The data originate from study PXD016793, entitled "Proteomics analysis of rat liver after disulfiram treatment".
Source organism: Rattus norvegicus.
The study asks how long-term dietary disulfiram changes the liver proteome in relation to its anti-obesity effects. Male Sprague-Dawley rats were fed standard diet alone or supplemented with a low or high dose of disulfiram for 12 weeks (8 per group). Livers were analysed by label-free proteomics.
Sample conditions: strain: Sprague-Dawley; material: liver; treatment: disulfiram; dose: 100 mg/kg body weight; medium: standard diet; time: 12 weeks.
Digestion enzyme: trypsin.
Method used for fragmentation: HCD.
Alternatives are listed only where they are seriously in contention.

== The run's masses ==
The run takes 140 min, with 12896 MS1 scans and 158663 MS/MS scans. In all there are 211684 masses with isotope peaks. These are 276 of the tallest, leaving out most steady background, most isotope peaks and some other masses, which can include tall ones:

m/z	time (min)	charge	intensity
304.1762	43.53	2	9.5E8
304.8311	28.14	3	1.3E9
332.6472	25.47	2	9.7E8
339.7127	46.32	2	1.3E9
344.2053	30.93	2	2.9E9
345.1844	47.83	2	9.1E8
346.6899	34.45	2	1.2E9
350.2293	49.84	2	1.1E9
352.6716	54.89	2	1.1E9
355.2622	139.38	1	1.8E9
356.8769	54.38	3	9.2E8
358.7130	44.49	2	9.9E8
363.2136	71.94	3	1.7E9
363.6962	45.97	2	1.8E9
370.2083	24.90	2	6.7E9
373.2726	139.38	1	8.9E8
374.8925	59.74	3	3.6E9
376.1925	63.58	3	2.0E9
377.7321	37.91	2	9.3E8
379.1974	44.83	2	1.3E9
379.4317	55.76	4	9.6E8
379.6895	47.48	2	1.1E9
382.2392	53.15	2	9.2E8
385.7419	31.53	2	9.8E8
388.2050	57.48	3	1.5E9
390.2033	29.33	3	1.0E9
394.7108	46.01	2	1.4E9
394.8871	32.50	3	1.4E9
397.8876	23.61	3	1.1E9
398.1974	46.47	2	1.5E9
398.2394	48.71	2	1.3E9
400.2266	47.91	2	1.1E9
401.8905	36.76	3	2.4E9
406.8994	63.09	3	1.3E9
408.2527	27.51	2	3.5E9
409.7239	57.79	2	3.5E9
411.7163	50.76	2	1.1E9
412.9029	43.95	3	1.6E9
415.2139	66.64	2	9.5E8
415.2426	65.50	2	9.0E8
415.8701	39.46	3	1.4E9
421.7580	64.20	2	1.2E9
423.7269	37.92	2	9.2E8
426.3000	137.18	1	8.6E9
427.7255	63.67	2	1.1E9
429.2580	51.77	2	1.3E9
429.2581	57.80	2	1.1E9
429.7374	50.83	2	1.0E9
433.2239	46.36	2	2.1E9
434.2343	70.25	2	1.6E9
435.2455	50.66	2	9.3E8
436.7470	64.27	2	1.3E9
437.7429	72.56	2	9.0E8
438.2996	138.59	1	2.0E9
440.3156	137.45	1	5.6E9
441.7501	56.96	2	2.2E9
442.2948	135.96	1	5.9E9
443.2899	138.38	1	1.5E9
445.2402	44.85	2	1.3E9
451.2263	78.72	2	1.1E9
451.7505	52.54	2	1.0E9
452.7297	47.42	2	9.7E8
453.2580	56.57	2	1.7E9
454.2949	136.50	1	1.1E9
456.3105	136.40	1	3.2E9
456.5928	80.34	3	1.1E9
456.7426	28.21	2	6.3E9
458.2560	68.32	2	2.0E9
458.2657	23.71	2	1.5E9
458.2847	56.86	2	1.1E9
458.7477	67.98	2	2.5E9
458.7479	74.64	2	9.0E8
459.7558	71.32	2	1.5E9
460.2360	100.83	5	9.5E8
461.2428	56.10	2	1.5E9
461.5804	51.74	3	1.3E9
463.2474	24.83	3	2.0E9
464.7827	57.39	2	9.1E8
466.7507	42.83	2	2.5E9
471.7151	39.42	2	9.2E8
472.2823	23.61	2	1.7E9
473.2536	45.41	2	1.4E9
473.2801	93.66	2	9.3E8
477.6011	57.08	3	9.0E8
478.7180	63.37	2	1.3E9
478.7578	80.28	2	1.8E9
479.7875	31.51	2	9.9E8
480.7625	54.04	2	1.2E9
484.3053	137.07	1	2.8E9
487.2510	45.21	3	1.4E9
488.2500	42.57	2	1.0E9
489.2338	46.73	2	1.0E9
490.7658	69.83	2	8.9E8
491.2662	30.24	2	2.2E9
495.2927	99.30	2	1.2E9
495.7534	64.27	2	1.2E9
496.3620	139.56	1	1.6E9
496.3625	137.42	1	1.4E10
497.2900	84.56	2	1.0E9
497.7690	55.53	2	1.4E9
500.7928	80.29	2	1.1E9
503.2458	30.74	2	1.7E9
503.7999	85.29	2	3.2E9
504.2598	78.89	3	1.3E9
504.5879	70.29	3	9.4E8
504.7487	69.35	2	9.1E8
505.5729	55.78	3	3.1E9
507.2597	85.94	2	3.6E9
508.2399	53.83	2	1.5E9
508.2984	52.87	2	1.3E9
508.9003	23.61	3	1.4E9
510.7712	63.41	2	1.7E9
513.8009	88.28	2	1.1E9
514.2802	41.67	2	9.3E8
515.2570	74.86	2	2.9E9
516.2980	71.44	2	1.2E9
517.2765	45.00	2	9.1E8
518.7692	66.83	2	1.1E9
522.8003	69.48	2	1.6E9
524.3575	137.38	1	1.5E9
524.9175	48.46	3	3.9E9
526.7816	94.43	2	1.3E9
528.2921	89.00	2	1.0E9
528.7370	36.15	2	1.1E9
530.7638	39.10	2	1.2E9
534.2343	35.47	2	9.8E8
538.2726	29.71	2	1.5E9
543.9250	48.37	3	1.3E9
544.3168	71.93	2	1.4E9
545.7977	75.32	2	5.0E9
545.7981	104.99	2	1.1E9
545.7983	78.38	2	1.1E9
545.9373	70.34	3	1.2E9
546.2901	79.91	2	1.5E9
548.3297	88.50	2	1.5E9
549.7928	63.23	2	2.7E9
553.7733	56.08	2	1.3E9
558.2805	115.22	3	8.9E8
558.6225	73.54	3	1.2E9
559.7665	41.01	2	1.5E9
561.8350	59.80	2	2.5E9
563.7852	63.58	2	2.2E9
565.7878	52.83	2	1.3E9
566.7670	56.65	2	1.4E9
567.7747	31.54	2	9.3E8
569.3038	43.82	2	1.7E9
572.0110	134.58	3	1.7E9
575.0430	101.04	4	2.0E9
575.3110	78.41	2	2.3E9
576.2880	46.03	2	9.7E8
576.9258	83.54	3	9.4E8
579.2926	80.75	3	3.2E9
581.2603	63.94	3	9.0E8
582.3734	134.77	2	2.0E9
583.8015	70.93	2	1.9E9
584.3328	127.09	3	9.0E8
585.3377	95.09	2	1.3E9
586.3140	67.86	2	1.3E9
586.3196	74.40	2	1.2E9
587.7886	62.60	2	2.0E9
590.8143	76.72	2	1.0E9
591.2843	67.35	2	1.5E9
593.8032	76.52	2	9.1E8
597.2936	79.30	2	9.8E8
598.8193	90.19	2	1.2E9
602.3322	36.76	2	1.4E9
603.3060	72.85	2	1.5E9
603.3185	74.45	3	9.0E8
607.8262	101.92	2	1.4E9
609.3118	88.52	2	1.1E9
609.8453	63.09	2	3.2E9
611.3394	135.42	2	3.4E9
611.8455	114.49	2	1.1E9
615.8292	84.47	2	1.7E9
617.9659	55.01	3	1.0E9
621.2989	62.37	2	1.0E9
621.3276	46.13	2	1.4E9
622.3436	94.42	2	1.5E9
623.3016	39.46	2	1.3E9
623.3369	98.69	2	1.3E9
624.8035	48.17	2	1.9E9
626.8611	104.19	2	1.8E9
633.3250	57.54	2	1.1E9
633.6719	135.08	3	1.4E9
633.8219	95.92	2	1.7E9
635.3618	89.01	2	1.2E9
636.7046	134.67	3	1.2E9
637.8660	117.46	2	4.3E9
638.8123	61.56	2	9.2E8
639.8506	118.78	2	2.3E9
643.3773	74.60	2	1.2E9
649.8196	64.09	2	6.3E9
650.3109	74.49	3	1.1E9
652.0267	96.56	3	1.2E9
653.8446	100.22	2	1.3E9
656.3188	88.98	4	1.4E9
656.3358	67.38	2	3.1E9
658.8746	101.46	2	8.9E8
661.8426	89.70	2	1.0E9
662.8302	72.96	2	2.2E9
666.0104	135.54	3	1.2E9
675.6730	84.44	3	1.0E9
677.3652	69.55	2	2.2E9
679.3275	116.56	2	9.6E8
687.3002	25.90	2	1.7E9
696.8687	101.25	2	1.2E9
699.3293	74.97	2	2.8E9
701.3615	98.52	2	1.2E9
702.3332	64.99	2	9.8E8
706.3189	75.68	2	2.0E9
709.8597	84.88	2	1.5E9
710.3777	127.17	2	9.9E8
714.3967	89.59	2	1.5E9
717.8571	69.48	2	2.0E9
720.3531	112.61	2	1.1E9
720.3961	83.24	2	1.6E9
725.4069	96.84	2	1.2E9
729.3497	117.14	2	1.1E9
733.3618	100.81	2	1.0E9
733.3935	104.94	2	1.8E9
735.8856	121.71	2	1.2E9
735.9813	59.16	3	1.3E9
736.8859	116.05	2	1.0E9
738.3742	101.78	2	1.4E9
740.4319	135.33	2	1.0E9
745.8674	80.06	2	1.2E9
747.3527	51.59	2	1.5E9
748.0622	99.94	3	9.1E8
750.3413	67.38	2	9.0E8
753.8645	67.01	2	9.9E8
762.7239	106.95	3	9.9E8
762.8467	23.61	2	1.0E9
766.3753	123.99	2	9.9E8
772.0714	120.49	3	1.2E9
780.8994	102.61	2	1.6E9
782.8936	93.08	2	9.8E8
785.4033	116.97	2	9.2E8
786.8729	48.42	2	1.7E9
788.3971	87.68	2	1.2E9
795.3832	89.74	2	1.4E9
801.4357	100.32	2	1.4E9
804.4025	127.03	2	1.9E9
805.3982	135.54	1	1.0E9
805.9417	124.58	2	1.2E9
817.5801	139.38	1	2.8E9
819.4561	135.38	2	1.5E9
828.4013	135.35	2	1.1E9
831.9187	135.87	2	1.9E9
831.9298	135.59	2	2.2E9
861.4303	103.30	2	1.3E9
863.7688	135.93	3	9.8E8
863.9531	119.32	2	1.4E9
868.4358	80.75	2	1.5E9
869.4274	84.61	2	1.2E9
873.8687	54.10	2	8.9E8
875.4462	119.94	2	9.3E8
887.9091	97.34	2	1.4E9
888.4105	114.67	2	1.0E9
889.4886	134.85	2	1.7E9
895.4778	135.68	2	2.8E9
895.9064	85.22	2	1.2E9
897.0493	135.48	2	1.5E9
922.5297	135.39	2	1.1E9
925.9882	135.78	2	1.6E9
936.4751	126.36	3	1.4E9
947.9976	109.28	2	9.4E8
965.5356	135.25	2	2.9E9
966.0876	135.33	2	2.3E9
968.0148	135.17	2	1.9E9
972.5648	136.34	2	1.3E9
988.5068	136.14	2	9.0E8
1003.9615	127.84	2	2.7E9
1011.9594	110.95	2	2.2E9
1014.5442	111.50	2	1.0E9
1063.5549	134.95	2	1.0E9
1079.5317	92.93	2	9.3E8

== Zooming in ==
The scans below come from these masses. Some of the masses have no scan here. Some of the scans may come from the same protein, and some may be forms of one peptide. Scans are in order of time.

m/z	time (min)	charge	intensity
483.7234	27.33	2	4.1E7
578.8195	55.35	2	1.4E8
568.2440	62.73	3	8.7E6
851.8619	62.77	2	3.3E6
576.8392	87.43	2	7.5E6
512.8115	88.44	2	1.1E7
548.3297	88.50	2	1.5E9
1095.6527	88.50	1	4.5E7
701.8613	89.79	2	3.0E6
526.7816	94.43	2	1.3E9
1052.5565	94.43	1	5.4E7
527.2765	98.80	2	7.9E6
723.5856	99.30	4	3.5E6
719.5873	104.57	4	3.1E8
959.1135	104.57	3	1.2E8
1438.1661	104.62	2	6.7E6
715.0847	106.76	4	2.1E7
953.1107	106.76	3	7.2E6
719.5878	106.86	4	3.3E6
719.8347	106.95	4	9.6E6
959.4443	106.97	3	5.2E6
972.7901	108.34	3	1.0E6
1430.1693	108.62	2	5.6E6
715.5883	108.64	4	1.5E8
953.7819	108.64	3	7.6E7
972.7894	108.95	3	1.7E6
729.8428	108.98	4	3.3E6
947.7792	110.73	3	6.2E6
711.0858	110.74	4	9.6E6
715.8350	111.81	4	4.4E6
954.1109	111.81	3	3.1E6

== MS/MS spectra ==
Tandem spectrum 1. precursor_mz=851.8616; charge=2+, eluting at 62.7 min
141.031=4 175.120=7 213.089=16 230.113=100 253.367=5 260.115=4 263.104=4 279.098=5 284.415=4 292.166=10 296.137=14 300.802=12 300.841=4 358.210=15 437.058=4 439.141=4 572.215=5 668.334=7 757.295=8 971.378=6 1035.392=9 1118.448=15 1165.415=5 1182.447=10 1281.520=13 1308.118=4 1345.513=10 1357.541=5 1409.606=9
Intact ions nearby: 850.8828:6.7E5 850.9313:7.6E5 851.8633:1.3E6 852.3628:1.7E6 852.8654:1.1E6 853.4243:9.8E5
Putative IDs:
1. GTHM[Oxidation]ENAYDFYKPN, probability 99%
Assigned peaks:
213.089 y2-NH3
230.113 y2
263.104 int(DF)
279.098 int(YD)
292.166 int(YK)
296.137 b3
358.210 y3
572.215 b5
668.334 y5
757.295 b7
1035.392 b9
1165.415 b10-NH3
1182.447 b10
1281.520 b11-CH4SO
1345.513 b11
1409.606 b12-CH4SO

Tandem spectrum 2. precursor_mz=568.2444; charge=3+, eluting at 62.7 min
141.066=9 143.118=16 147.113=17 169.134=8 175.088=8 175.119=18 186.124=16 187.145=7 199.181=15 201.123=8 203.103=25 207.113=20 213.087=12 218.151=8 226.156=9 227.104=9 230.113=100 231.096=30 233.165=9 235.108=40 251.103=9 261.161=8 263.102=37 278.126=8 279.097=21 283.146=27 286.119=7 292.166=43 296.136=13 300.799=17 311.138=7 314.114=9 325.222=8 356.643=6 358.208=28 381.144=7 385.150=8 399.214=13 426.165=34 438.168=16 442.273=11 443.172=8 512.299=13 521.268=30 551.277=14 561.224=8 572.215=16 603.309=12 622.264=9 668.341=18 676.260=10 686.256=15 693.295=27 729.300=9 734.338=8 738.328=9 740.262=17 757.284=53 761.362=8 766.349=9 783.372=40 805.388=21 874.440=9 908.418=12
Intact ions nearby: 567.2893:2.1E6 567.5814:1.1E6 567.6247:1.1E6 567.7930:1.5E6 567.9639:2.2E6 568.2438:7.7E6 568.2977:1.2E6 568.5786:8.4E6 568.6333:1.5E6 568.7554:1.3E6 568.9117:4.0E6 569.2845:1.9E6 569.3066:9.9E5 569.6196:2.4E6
Same neutral mass as scan 1, at another charge and at about the same time. Recurring here: that scan's b3, b5, y2, y3 and y5.
Putative IDs:
1. GTHM[Oxidation]ENAYDFYKPN, probability 99%
Assigned peaks:
141.066 b2-H2O
213.087 y2-NH3
230.113 y2
278.126 b3-H2O
296.136 b3
358.208 y3
426.165 int(YDF)
443.172 b4
521.268 y4
572.215 b5
622.264 y10-NH3++
668.341 y5
686.256 b6
693.295 b7-CH4SO
740.262 b7-NH3
766.349 y6-NH3
783.372 y6

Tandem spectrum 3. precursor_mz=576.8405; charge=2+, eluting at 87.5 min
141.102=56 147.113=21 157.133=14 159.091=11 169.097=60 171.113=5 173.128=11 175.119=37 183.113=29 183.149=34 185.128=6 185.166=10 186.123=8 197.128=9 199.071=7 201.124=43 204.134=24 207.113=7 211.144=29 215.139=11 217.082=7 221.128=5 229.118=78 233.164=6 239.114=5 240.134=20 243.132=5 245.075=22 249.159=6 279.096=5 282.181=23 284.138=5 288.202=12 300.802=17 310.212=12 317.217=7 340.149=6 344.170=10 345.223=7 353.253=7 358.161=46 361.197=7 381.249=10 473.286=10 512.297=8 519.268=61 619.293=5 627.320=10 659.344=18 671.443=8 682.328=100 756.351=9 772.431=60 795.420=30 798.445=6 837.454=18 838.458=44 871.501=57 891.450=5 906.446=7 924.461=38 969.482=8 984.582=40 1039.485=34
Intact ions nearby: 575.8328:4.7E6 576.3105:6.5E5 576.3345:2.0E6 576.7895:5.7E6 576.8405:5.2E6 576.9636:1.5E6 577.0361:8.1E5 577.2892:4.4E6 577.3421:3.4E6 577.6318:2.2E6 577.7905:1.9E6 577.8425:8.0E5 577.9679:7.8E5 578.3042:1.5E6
Putative IDs:
1. APLVLE[Carbamidomethyl]QGLR, probability 90%
Assigned peaks:
141.102 a2
169.097 b2
175.119 y1
282.181 b3
288.202 y2
310.212 int(PLV)
345.223 y3
353.253 a4
381.249 b4
473.286 y4
659.344 y5
772.431 y6
871.501 y7
984.582 y8

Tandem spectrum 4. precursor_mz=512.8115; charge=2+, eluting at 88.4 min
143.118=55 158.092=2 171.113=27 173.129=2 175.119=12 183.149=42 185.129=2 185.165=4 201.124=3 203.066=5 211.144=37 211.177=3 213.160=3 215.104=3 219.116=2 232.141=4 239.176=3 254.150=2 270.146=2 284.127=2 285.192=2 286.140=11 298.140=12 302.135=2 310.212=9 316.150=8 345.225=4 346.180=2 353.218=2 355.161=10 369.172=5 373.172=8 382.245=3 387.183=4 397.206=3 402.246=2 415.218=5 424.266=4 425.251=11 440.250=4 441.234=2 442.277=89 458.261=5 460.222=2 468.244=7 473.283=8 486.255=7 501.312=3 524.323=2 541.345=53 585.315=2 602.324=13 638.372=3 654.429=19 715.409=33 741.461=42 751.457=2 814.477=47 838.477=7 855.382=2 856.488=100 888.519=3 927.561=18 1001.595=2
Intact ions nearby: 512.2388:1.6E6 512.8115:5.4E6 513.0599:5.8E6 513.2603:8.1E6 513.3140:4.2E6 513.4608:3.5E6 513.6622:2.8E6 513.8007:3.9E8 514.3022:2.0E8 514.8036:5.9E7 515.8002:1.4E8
Compared with scan 3, the neutral mass is about 128.06 Da lighter. Recurring here: that scan's y1, y3 and y4.
Putative IDs:
1. PLVLEQGLR, probability 99%
Assigned peaks:
158.092 y1-NH3
175.119 y1
183.149 a2
211.144 b2
310.212 b3
345.225 y3
473.283 y4
602.324 y5
715.409 y6
814.477 y7
927.561 y8

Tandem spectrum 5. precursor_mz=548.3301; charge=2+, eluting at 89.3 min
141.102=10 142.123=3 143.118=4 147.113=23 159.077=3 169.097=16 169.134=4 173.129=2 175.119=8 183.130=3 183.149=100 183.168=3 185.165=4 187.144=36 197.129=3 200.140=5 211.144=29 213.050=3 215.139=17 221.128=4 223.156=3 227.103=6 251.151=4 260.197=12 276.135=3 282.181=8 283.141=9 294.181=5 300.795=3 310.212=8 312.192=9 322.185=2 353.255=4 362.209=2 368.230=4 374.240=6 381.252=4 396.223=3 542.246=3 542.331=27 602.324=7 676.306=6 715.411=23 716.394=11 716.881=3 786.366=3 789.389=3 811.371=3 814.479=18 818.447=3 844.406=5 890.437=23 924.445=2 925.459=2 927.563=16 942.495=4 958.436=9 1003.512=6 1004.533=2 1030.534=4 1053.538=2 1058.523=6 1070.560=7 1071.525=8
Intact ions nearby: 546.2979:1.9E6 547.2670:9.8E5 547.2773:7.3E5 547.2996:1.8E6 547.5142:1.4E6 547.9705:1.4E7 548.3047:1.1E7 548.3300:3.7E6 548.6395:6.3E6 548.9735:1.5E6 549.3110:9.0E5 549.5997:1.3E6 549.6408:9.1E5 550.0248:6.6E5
Relative to scan 3, this peptide measures about 57.02 Da lighter. Shared peaks include scan 3's b2, b3, b4 and y1. Shifted by that mass: scan 3's y5 to 602.324, y6 to 715.411, y7 to 814.479, y8 to 927.563.
Putative IDs:
1. APLVLEQGLR, probability 99%
Assigned peaks:
141.102 a2
169.097 b2
175.119 y1
282.181 b3
353.255 a4
381.252 b4
602.324 y5
715.411 y6
814.479 y7
927.563 y8

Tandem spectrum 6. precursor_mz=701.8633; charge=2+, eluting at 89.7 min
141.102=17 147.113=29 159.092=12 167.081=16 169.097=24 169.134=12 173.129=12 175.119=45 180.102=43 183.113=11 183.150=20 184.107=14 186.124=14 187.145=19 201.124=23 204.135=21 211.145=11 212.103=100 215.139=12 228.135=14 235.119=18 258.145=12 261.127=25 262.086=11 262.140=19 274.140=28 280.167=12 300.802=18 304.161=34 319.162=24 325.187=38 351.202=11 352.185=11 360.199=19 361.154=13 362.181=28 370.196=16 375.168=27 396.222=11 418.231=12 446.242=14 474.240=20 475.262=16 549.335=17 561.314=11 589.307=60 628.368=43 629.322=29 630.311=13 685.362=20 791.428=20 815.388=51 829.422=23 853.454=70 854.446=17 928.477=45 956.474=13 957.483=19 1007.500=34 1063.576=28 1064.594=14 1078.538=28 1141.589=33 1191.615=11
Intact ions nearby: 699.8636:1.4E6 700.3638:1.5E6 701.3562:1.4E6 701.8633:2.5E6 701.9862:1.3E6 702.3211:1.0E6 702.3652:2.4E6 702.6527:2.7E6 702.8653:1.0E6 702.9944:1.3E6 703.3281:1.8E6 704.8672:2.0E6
Putative IDs:
1. PNLASEYPLVDGK, probability 99%
Assigned peaks:
147.113 y1
184.107 a2
186.124 y2-H2O
204.135 y2
212.103 b2
319.162 y3
325.187 b3
396.222 b4
418.231 y4
628.368 y6
791.428 y7
1007.500 y9
1078.538 y10
1191.615 y11

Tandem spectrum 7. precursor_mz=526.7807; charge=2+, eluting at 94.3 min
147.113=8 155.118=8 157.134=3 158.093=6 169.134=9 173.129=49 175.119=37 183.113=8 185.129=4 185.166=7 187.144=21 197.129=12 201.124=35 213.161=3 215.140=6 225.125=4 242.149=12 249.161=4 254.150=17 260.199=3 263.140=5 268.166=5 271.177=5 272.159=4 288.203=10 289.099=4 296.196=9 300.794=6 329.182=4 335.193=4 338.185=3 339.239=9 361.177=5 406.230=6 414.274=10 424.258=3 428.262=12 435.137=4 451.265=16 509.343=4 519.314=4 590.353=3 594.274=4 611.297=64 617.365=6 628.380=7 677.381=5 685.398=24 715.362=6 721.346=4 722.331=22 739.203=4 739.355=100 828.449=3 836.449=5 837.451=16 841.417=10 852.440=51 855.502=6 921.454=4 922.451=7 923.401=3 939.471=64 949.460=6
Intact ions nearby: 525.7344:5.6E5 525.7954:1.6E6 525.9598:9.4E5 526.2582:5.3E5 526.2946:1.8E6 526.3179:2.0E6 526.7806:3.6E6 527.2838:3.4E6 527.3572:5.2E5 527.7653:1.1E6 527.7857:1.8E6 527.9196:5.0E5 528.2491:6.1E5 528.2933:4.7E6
Putative IDs:
1. LSIQC[Carbamidomethyl]YLR, probability 99%
Assigned peaks:
158.093 y1-NH3
173.129 a2
175.119 y1
183.113 b2-H2O
201.124 b2
242.149 int(IQ)
271.177 y2-NH3
288.203 y2
289.099 int(QC[Carbamidomethyl])
296.196 b3-H2O
329.182 int(SIQ)
424.258 b4-H2O
451.265 y3
594.274 y4-NH3
611.297 y4
722.331 y5-NH3
739.355 y5
852.440 y6
921.454 y7-H2O
922.451 y7-NH3
939.471 y7

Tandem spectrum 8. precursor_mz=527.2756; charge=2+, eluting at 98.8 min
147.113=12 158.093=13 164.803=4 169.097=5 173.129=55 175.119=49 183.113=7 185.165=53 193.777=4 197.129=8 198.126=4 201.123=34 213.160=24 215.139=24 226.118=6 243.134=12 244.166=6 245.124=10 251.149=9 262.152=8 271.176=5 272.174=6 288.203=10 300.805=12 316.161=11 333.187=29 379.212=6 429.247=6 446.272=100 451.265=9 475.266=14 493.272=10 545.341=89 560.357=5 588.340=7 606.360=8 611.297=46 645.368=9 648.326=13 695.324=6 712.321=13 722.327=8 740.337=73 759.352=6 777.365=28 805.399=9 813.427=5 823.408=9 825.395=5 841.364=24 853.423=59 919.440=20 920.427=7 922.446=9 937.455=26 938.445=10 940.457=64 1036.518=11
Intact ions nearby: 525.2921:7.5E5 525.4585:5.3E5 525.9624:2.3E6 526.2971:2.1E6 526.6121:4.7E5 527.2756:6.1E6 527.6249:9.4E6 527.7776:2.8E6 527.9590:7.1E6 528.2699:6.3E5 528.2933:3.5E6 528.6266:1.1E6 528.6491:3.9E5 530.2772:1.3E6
Compared with scan 7, the neutral mass is about 0.99 Da heavier. Recurring here: that scan's b2, y1, y2, y3 and y4. Moved by the same mass: scan 7's y5 to 740.337, y6 to 853.423, y7 to 940.457.
Putative IDs:
1. LSIQ[Deamidated]C[Carbamidomethyl]YLR, probability 99%
Assigned peaks:
158.093 y1-NH3
173.129 a2
175.119 y1
183.113 b2-H2O
201.123 b2
271.176 y2-NH3
288.203 y2
451.265 y3
611.297 y4
740.337 y5
853.423 y6
922.446 y7-H2O
940.457 y7

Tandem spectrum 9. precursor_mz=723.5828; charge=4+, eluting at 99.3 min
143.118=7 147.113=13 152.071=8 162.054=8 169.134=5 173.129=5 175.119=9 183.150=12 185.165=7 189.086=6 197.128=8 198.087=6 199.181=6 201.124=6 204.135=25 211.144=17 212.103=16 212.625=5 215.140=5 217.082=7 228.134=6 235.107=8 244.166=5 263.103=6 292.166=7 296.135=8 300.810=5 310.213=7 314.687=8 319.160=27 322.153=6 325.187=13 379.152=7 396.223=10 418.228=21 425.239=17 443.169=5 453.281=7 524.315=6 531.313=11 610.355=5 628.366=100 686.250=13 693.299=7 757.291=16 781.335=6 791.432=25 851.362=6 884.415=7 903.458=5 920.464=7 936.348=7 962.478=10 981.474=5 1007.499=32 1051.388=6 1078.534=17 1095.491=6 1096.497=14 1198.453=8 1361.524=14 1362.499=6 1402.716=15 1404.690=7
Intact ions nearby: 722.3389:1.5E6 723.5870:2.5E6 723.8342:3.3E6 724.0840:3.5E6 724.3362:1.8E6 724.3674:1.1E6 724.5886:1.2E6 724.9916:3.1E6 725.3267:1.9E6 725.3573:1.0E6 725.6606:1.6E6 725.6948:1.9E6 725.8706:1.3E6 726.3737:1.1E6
Relative to scan 6, this peptide measures about 1488.59 Da heavier. The peaks in common include that scan's y1, y2, y3, y4, y6, y7, y9 and y10.
Putative IDs:
1. GTHM[Dioxidation]ENAYDFYKPNLASEYPLVDGK, probability 85%
Assigned peaks:
147.113 y1
183.150 int(PL-CO)
189.086 int(SE-CO)
204.135 y2
211.144 int(PL)
212.103 int(PN)
217.082 int(SE)
228.134 int(NL)
235.107 int(AY)
263.103 int(DF)
292.166 int(YK)
296.135 b3
310.213 int(PLV)
314.687 y6++
319.160 y3
325.187 int(PNL)
396.223 y7++
418.228 y4
425.239 int(PLVD)
453.281 int(KPNL)
531.313 y5
610.355 y6-H2O
628.366 y6
791.432 y7
903.458 y8-NH3
920.464 y8
936.348 b8
1007.499 y9
1051.388 b9
1078.534 y10
1198.453 b10
1361.524 b11
1402.716 y13

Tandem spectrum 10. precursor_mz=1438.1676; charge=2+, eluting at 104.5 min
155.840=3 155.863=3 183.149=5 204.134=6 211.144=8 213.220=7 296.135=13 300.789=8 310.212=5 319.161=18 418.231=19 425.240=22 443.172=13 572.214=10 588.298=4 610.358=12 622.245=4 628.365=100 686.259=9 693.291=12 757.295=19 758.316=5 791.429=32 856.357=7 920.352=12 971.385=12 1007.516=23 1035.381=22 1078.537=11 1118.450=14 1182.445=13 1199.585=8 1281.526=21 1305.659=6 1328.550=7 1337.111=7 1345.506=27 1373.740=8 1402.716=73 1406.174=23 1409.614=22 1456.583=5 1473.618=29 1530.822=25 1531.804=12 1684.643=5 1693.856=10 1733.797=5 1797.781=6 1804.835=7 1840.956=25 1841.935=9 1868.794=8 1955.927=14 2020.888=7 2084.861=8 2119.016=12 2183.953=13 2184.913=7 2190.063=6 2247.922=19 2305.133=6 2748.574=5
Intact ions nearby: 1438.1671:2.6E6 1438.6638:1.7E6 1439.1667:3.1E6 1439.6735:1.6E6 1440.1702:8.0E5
Against scan 2, the neutral mass is about 1172.61 Da heavier. Recurring here: scan 2's b3, b4, b5 and b6. Shifted by that mass: that scan's y2 to 1402.716 (y13 here), y3 to 1530.822 (y14 here), y4 to 1693.856 (y15 here), y5 to 1840.956 (y16 here).
Putative IDs:
1. GTHM[Oxidation]ENAYDFYKPNLASEYPLVDGK, probability 99%
Assigned peaks:
183.149 int(PL-CO)
204.134 y2
211.144 int(PL)
296.135 b3
310.212 int(PLV)
319.161 y3
418.231 y4
425.240 int(PLVD)
443.172 b4
572.214 b5
610.358 y6-H2O
628.365 y6
686.259 b6
693.291 b7-CH4SO
757.295 b7
791.429 y7
856.357 b8-CH4SO
920.352 b8
971.385 b9-CH4SO
1007.516 y9
1035.381 b9
1078.537 y10
1118.450 b10-CH4SO
1182.445 b10
1305.659 y12
1345.506 b11
1402.716 y13
1409.614 b12-CH4SO
1456.583 b12-NH3
1473.618 b12
1530.822 y14
1693.856 y15
1733.797 b15-CH4SO
1797.781 b15
1804.835 b16-CH4SO
1840.956 y16
1868.794 b16
2020.888 b18-CH4SO
2084.861 b18
2119.016 y18
2183.953 b19-CH4SO
2190.063 y19
2247.922 b19

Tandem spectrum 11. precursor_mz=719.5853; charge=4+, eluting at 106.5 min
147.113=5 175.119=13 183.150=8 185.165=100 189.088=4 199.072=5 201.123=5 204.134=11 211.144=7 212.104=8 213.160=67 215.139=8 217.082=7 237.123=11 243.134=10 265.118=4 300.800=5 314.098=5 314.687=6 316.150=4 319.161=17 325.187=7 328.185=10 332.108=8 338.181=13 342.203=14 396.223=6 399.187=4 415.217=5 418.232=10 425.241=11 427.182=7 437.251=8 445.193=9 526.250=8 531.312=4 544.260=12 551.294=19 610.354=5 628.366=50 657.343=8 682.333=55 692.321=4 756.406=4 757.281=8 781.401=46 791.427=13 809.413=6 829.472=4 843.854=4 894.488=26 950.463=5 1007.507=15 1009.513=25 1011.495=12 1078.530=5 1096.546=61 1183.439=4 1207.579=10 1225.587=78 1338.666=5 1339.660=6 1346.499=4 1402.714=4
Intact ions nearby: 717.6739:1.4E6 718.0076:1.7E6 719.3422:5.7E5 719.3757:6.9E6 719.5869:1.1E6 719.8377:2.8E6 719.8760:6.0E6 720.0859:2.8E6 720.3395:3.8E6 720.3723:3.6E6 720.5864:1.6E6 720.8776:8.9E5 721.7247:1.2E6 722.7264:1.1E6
The same neutral mass as scan 10, in a different charge state, but 2 min later. The peaks in common include scan 10's y2, y3, y4, y6, y7, y9, y10 and y13.
Putative IDs:
1. GTHM[Oxidation]ENAYDFYKPNLASEYPLVDGK, probability 90%
Assigned peaks:
147.113 y1
204.134 y2
314.687 y6++
319.161 y3
396.223 y7++
418.232 y4
531.312 y5
610.354 y6-H2O
628.366 y6
757.281 b7
791.427 y7
1007.507 y9
1078.530 y10
1402.714 y13
Another precursor seems to contribute: VLESDLVMNVYR [z=2] - y1 175.119, b2 213.160, y2 338.181, b3 342.203, y3 437.251, b5 544.260, y4 551.294, b6 657.343, y5 682.333, y6 781.401, y7 894.488, y8 1009.513, y9 1096.546, y10 1225.587, y11 1338.666

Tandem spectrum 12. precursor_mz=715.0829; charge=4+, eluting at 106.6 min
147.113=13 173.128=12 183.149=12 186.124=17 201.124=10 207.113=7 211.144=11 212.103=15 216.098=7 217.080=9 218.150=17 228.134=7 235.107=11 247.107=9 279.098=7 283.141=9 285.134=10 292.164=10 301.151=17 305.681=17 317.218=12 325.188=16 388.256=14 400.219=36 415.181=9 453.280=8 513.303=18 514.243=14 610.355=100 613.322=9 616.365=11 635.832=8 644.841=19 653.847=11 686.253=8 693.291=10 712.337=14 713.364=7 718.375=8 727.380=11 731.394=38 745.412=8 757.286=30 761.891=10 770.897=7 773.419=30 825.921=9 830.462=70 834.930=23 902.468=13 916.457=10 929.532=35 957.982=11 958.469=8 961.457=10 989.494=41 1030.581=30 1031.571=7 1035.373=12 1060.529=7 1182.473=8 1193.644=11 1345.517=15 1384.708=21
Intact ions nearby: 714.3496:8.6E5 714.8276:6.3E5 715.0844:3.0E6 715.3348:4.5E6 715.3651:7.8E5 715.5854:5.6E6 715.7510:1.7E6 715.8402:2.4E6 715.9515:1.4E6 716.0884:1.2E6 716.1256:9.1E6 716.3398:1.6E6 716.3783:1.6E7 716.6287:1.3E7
Relative to scan 11, this peptide measures about 18.01 Da lighter. The peaks in common include that scan's b7 and y1. Moved by the same mass, divided by the ion's charge: that scan's y3 to 301.151, y4 to 400.219, y5 to 513.303, y6 to 610.355, y6++ to 305.681.
Putative IDs:
1. GTHM[Oxidation]ENAYDFYKPNLASEYPLVD[Dehydrated]GK, probability 75%
Assigned peaks:
147.113 y1
186.124 y2-H2O
283.141 y3-H2O
301.151 y3
305.681 y6++
325.188 int(PNL)
400.219 y4
453.280 int(KPNL)
513.303 y5
610.355 y6
686.253 b6
693.291 b7-CH4SO
757.286 b7
773.419 y7
902.468 y8
989.494 y9
1060.529 y10
1345.517 b11
1384.708 y13

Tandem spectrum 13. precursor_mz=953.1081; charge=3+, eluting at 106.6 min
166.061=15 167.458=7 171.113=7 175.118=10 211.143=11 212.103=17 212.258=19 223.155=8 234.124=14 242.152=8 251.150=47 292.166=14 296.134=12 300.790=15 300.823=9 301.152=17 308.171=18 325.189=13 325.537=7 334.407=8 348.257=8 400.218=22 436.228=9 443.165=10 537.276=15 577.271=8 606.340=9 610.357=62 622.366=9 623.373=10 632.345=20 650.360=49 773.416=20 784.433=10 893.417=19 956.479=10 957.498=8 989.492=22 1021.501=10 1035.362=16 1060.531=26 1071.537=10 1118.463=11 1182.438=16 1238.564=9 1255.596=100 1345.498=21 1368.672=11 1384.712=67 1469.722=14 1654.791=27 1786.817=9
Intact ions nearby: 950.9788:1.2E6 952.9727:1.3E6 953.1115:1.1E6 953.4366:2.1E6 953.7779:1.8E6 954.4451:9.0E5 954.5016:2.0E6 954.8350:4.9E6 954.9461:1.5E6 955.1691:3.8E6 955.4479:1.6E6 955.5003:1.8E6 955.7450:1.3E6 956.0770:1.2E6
Putative IDs:
1. GTHM[Oxidation]ENAYDFYKPNLASEYPLVD[Dehydrated]GK, probability 40%
Assigned peaks:
296.134 b3
301.152 y3
325.189 int(PNL)
400.218 y4
443.165 b4
610.357 y6
773.416 y7
989.492 y9
1060.531 y10
1182.438 b10
1345.498 b11
1384.712 y13

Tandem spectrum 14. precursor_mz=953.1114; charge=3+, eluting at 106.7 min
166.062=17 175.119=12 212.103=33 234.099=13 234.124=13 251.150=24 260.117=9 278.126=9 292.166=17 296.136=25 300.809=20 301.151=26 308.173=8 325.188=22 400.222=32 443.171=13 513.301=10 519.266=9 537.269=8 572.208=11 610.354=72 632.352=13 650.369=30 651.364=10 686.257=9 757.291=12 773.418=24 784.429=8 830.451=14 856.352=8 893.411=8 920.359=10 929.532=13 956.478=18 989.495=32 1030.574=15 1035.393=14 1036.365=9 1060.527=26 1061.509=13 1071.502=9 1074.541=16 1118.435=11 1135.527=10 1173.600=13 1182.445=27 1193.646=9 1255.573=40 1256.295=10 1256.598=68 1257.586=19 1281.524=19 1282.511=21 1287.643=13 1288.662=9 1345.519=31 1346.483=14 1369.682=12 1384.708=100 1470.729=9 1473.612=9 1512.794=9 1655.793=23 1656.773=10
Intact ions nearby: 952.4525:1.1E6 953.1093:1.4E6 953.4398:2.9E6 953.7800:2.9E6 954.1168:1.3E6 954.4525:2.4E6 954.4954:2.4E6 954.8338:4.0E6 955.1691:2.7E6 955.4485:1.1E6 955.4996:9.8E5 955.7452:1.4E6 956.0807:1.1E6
Against scan 11, the neutral mass is about 18.00 Da lighter. The peaks in common include scan 11's b7. Moved by the same mass: scan 11's y4 to 400.222, y5 to 513.301, y6 to 610.354, y7 to 773.418, y9 to 989.495.
Putative IDs:
1. GTHM[Oxidation]ENAYDFYKPNLASEYPLVD[Dehydrated]GK, probability 85%
Assigned peaks:
212.103 int(PN)
278.126 b3-H2O
292.166 int(YK)
296.136 b3
301.151 y3
325.188 int(PNL)
400.222 y4
443.171 b4
513.301 y5
572.208 b5
610.354 y6
686.257 b6
757.291 b7
773.418 y7
856.352 b8-CH4SO
920.359 b8
989.495 y9
1035.393 b9
1060.527 y10
1173.600 y11
1182.445 b10
1287.643 y12
1345.519 b11
1384.708 y13
1473.612 b12
1512.794 y14

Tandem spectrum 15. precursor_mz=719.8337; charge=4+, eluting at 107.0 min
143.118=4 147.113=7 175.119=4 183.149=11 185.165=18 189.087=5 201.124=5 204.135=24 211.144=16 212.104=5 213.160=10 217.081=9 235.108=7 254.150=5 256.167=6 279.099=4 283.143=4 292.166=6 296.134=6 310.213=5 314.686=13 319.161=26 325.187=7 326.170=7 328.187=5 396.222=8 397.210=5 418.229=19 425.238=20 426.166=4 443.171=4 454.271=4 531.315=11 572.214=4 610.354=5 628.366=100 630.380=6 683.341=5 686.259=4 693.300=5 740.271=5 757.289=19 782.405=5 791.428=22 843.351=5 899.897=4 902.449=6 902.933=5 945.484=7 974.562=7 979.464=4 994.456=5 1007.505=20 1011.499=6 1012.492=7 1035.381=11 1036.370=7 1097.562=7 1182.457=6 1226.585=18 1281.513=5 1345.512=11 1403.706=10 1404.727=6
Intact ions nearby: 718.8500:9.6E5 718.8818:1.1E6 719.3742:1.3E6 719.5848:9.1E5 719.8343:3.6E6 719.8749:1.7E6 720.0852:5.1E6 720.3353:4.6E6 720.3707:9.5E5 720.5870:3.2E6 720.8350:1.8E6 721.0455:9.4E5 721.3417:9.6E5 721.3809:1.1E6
Relative to scan 10, the neutral mass is about 0.99 Da heavier. Shared peaks include that scan's b10, b11, y2, y3, y4, y6, y7 and y9. Moved by the same mass: scan 10's y13 to 1403.706.
Putative IDs:
1. GTHM[Oxidation]ENAYDFYKPN[Deamidated]LASEYPLVDGK, probability 95%
Assigned peaks:
147.113 y1
183.149 int(PL-CO)
185.165 int(LV-CO)
189.087 int(SE-CO)
204.135 y2
211.144 int(PL)
213.160 int(LV)
217.081 int(SE)
235.108 int(AY)
279.099 int(YD)
292.166 int(YK)
296.134 b3
310.213 int(PLV)
314.686 y6++
319.161 y3
326.170 int(PN[Deamidated]L)
328.187 int(LVD)
396.222 y7++
397.210 int(PN[Deamidated]LA)
418.229 y4
425.238 int(PLVD)
426.166 int(YDF)
443.171 b4
531.315 y5
572.214 b5
610.354 y6-H2O
628.366 y6
686.259 b6
693.300 b7-CH4SO
740.271 b7-NH3
757.289 b7
791.428 y7
843.351 b14++
899.897 b15++
1007.505 y9
1035.381 b9
1182.457 b10
1281.513 b11-CH4SO
1345.512 b11
1403.706 y13

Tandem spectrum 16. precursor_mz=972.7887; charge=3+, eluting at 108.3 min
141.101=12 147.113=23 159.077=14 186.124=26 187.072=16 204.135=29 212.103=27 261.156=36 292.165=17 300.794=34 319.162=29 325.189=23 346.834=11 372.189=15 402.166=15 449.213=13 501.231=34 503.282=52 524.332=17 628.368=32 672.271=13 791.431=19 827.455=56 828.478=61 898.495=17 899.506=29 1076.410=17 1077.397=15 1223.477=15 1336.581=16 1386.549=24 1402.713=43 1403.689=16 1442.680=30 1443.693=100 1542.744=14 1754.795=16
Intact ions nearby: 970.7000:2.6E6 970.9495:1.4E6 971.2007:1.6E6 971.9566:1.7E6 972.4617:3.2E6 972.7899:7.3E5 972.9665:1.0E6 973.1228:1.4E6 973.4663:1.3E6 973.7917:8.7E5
Putative IDs:
1. GTH[Carbamidomethyl]MENAYDFYKPNLASEYPLVDGK, probability 30%
Assigned peaks:
147.113 y1
159.077 b2
186.124 y2-H2O
204.135 y2
319.162 y3
325.189 int(PNL)
628.368 y6
791.431 y7
1076.410 b9
1223.477 b10
1386.549 b11
1402.713 y13

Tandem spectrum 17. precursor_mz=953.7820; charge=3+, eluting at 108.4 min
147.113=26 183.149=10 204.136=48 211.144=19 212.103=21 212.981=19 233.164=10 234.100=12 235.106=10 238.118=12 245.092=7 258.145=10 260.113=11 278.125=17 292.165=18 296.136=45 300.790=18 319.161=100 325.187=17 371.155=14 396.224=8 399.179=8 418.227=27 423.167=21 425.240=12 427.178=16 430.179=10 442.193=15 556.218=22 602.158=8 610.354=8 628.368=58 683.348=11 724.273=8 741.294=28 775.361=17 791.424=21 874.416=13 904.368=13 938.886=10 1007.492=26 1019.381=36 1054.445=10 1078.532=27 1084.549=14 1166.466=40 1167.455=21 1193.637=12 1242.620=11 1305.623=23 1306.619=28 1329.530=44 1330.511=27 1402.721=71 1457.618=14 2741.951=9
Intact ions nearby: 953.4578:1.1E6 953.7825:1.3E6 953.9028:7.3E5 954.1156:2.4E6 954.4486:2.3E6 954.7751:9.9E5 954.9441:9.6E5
Relative to scan 11, the neutral mass is about 15.99 Da lighter. Shared peaks include scan 11's y3, y4, y6, y7, y7++, y9, y10 and y13. Shifted by that mass: scan 11's b7 to 741.294.
Putative IDs:
1. GTHMENAYDFYKPNLASEYPLVDGK, probability 99%
Assigned peaks:
147.113 y1
183.149 int(PL-CO)
204.136 y2
211.144 int(PL)
212.103 int(PN)
235.106 int(AY)
278.125 b3-H2O
292.165 int(YK)
296.136 b3
319.161 y3
325.187 int(PNL)
371.155 b7++
396.224 y7++
399.179 a4
418.227 y4
425.240 int(PLVD)
427.178 b4
556.218 b5
610.354 y6-H2O
628.368 y6
724.273 b7-NH3
741.294 b7
791.424 y7
904.368 b8
1007.492 y9
1019.381 b9
1078.532 y10
1166.466 b10
1329.530 b11
1402.721 y13
1457.618 b12

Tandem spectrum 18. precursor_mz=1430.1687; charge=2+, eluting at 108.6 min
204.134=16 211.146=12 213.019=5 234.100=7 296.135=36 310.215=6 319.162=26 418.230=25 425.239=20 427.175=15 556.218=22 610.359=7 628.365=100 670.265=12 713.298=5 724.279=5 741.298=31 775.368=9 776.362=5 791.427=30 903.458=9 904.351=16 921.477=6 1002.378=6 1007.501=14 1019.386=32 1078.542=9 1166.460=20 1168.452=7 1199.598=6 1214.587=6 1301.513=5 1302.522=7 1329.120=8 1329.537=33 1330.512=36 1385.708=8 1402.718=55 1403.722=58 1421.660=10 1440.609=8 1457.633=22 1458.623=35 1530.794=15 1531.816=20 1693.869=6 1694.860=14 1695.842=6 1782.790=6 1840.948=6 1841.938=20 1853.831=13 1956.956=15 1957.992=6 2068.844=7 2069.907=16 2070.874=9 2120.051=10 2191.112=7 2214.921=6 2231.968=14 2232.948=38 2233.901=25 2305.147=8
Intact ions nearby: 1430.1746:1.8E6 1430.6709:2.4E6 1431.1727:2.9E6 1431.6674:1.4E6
The same neutral mass as scan 17, at another charge and at about the same time. Shared peaks include that scan's y2, y3, y4, y6, y7, y9, y10 and y13.
Putative IDs:
1. GTHMENAYDFYKPNLASEYPLVDGK, probability 99%
Assigned peaks:
204.134 y2
211.146 int(PL)
296.135 b3
319.162 y3
418.230 y4
425.239 int(PLVD)
427.175 b4
556.218 b5
610.359 y6-H2O
628.365 y6
670.265 b6
713.298 a7
724.279 b7-NH3
741.298 b7
791.427 y7
904.351 b8
1007.501 y9
1019.386 b9
1078.542 y10
1166.460 b10
1385.708 y13-NH3
1402.718 y13
1403.722 y13 isotope
1421.660 precursor-NH3++
1693.869 y15
1840.948 y16
2214.921 b19-NH3
2231.968 b19

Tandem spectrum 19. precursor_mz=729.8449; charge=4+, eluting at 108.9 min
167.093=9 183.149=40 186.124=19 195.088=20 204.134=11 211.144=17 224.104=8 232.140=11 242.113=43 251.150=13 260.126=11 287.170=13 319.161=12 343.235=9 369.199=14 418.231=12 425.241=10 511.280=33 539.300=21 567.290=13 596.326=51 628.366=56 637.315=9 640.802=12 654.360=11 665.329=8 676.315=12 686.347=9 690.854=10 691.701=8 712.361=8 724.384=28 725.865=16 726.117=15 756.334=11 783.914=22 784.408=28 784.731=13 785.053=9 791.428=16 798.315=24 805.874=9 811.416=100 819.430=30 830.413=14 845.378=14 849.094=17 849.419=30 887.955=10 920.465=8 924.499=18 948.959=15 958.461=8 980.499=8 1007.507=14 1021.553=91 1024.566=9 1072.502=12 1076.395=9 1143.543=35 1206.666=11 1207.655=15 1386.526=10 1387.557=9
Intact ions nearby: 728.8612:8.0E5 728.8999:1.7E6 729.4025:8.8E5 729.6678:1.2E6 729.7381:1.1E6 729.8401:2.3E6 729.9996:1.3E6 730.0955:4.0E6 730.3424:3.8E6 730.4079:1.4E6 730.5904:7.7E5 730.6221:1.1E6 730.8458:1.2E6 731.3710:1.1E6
Putative IDs:
1. GTH[Carbamidomethyl]MENAYDFYKPNLASEYPLVDGK, probability 30%
Assigned peaks:
186.124 y2-H2O
204.134 y2
319.161 y3
418.231 y4
425.241 int(PLVD)
596.326 y11++
628.366 y6
791.428 y7
798.315 b7
920.465 y8
1007.507 y9
1076.395 b9
1143.543 y20-H2O++
1386.526 b11

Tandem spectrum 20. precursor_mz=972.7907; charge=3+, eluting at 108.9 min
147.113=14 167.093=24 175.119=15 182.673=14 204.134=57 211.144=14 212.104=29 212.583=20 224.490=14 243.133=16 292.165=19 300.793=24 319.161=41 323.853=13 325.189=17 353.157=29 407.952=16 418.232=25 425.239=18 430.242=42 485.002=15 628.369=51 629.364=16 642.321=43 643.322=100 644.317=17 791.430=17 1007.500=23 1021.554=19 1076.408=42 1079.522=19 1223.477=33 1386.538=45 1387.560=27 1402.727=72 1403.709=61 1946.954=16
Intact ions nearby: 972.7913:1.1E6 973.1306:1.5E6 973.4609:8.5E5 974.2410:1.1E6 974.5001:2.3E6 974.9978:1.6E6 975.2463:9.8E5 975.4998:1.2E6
Against scan 17, this peptide measures about 57.03 Da heavier. Shared peaks include scan 17's y1, y2, y3, y4, y6, y7, y9 and y13. Shifted by that mass: that scan's b3 to 353.157, b9 to 1076.408, b10 to 1223.477, b11 to 1386.538.
Putative IDs:
1. GTH[Carbamidomethyl]MENAYDFYKPNLASEYPLVDGK, probability 65%
Assigned peaks:
147.113 y1
204.134 y2
211.144 int(PL)
212.104 int(PN)
292.165 int(YK)
319.161 y3
325.189 int(PNL)
353.157 b3
418.232 y4
425.239 int(PLVD)
628.369 y6
791.430 y7
1007.500 y9
1076.408 b9
1223.477 b10
1386.538 b11
1402.727 y13

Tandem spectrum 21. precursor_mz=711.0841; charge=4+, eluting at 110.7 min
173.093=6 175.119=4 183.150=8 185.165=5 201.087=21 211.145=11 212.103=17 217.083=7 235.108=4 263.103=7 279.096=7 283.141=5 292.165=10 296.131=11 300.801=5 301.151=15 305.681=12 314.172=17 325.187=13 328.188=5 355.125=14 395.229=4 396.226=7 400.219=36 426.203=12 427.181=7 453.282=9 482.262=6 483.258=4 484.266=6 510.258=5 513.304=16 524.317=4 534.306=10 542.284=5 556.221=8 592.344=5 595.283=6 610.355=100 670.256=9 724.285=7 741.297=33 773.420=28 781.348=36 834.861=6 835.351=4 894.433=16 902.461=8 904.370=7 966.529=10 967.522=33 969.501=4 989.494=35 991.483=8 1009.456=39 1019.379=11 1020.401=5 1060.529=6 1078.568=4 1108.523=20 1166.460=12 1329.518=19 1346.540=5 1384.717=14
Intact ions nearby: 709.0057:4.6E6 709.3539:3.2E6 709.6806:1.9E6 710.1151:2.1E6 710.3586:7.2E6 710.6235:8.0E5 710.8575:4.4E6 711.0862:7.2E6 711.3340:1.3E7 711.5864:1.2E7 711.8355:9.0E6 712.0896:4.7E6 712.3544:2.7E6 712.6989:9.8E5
Compared with scan 14, this peptide measures about 16.01 Da lighter. Shared peaks include that scan's y3, y4, y5, y6, y7, y9, y10 and y13. Moved by the same mass: that scan's b6 to 670.256, b7 to 741.297, b8 to 904.370, b9 to 1019.379, b10 to 1166.460.
Putative IDs:
1. GTHMENAYDFYKPNLASEYPLVD[Dehydrated]GK, probability 90%
Assigned peaks:
183.150 int(PL-CO)
211.145 int(PL)
212.103 int(PN)
217.083 int(SE)
235.108 int(AY)
263.103 int(DF)
279.096 int(YD)
283.141 y3-H2O
292.165 int(YK)
296.131 b3
301.151 y3
305.681 y6++
325.187 int(PNL)
396.226 int(PNLA)
400.219 y4
427.181 b4
453.282 int(KPNL)
483.258 int(PNLAS)
513.304 y5
556.221 b5
592.344 y6-H2O
610.355 y6
670.256 b6
741.297 b7
773.420 y7
834.861 b14++
902.461 y8
904.370 b8
989.494 y9
1019.379 b9
1060.529 y10
1166.460 b10
1329.518 b11
1384.717 y13

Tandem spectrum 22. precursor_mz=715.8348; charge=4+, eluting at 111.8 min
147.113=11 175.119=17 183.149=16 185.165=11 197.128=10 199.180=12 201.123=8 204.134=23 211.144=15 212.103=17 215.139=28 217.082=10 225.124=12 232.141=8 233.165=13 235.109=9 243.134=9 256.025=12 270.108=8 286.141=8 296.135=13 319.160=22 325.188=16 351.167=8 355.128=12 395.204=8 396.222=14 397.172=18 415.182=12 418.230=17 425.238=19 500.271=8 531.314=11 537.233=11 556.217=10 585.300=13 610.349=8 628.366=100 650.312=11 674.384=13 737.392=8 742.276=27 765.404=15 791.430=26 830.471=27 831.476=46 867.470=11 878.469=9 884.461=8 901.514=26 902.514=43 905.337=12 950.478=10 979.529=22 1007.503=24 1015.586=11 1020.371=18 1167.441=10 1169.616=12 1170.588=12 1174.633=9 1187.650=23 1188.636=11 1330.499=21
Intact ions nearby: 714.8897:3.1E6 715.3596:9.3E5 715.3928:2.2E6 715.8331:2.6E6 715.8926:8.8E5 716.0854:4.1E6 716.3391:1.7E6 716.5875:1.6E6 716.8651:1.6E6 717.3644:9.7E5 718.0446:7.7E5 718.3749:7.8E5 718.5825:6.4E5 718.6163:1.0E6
Relative to scan 17, this peptide measures about 0.99 Da heavier. The peaks in common include scan 17's y1, y2, y3, y4, y6, y7, y7++ and y9. Moved by the same mass: scan 17's b7 to 742.276, b8 to 905.337, b9 to 1020.371, b10 to 1167.441, b11 to 1330.499.
Putative IDs:
1. GTHMEN[Deamidated]AYDFYKPNLASEYPLVDGK, probability 95%
Assigned peaks:
147.113 y1
204.134 y2
296.135 b3
319.160 y3
325.188 int(PNL)
396.222 y7++
418.230 y4
425.238 int(PLVD)
531.314 y5
556.217 b5
610.349 y6-H2O
628.366 y6
742.276 b7
791.430 y7
905.337 b8
1007.503 y9
1020.371 b9
1167.441 b10
1330.499 b11

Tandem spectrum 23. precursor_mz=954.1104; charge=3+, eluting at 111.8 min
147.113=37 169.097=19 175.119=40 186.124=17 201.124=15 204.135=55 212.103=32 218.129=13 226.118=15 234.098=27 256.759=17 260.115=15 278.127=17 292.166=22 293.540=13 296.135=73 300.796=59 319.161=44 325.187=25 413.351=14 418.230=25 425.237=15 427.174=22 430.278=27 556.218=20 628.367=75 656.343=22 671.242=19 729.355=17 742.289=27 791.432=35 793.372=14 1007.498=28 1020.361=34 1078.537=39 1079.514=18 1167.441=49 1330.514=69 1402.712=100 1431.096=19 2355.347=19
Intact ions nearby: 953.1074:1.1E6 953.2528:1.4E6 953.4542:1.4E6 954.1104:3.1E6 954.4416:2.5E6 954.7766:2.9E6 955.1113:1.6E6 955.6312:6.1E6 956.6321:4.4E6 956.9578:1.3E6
Same neutral mass as scan 22, in a different charge state and at about the same time. Recurring here: that scan's b11, y1, y2, y3, y4, y6, y7 and y9.
Putative IDs:
1. GTHMEN[Deamidated]AYDFYKPNLASEYPLVDGK, probability 99%
Assigned peaks:
147.113 y1
186.124 y2-H2O
204.135 y2
212.103 int(PN)
278.127 b3-H2O
292.166 int(YK)
296.135 b3
319.161 y3
325.187 int(PNL)
418.230 y4
425.237 int(PLVD)
427.174 b4
556.218 b5
628.367 y6
671.242 b6
742.289 b7
791.432 y7
1007.498 y9
1020.361 b9
1078.537 y10
1167.441 b10
1330.514 b11
1402.712 y13

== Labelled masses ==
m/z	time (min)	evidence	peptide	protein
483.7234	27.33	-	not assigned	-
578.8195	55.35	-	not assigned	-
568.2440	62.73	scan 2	GTHM[Oxidation]ENAYDFYKPN	Hmgcs2
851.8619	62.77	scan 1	GTHM[Oxidation]ENAYDFYKPN	Hmgcs2
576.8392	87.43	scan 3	APLVLE[Carbamidomethyl]QGLR	Hmgcs2
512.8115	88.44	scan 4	PLVLEQGLR	Hmgcs2
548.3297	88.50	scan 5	APLVLEQGLR	Hmgcs2
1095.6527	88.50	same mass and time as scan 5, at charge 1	APLVLEQGLR	Hmgcs2
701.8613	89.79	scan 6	PNLASEYPLVDGK	Hmgcs2
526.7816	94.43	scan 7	LSIQC[Carbamidomethyl]YLR	Hmgcs2
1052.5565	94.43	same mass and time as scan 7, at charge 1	LSIQC[Carbamidomethyl]YLR	Hmgcs2
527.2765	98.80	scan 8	LSIQ[Deamidated]C[Carbamidomethyl]YLR	Hmgcs2
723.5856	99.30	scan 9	GTHM[Dioxidation]ENAYDFYKPNLASEYPLVDGK	Hmgcs2
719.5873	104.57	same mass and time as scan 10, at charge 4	GTHM[Oxidation]ENAYDFYKPNLASEYPLVDGK	Hmgcs2
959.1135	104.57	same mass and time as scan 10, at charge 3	GTHM[Oxidation]ENAYDFYKPNLASEYPLVDGK	Hmgcs2
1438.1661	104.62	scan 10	GTHM[Oxidation]ENAYDFYKPNLASEYPLVDGK	Hmgcs2
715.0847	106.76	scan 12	GTHM[Oxidation]ENAYDFYKPNLASEYPLVD[Dehydrated]GK (uncertain)	Hmgcs2, if the peptide is right
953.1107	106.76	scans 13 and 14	GTHM[Oxidation]ENAYDFYKPNLASEYPLVD[Dehydrated]GK	Hmgcs2
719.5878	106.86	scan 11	GTHM[Oxidation]ENAYDFYKPNLASEYPLVDGK	Hmgcs2
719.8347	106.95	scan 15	GTHM[Oxidation]ENAYDFYKPN[Deamidated]LASEYPLVDGK	Hmgcs2
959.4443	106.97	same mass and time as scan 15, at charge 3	GTHM[Oxidation]ENAYDFYKPN[Deamidated]LASEYPLVDGK	Hmgcs2
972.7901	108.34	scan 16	GTH[Carbamidomethyl]MENAYDFYKPNLASEYPLVDGK (only a guess)	Hmgcs2, if the peptide is right
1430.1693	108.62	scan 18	GTHMENAYDFYKPNLASEYPLVDGK	Hmgcs2
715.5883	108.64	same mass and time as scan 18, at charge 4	GTHMENAYDFYKPNLASEYPLVDGK	Hmgcs2
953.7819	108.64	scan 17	GTHMENAYDFYKPNLASEYPLVDGK	Hmgcs2
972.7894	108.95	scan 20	GTH[Carbamidomethyl]MENAYDFYKPNLASEYPLVDGK (uncertain)	Hmgcs2, if the peptide is right
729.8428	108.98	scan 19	GTH[Carbamidomethyl]MENAYDFYKPNLASEYPLVDGK (only a guess)	Hmgcs2, if the peptide is right
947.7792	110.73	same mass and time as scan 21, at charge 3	GTHMENAYDFYKPNLASEYPLVD[Dehydrated]GK	Hmgcs2
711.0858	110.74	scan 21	GTHMENAYDFYKPNLASEYPLVD[Dehydrated]GK	Hmgcs2
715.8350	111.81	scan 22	GTHMEN[Deamidated]AYDFYKPNLASEYPLVDGK	Hmgcs2
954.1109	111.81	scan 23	GTHMEN[Deamidated]AYDFYKPNLASEYPLVDGK	Hmgcs2

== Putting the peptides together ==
- Scans 1, 2, 3, 4, 5, 6, 7, 8, 9, 10, 11, 14, 15, 17, 18, 21, 22 and 23: 6 peptides of Hydroxymethylglutaryl-CoA synthase, mitochondrial (Hmgcs2, P22791). These scans cover residues 222-264 of its 508 residues. Scans 12, 13, 16, 19 and 20 may belong here too.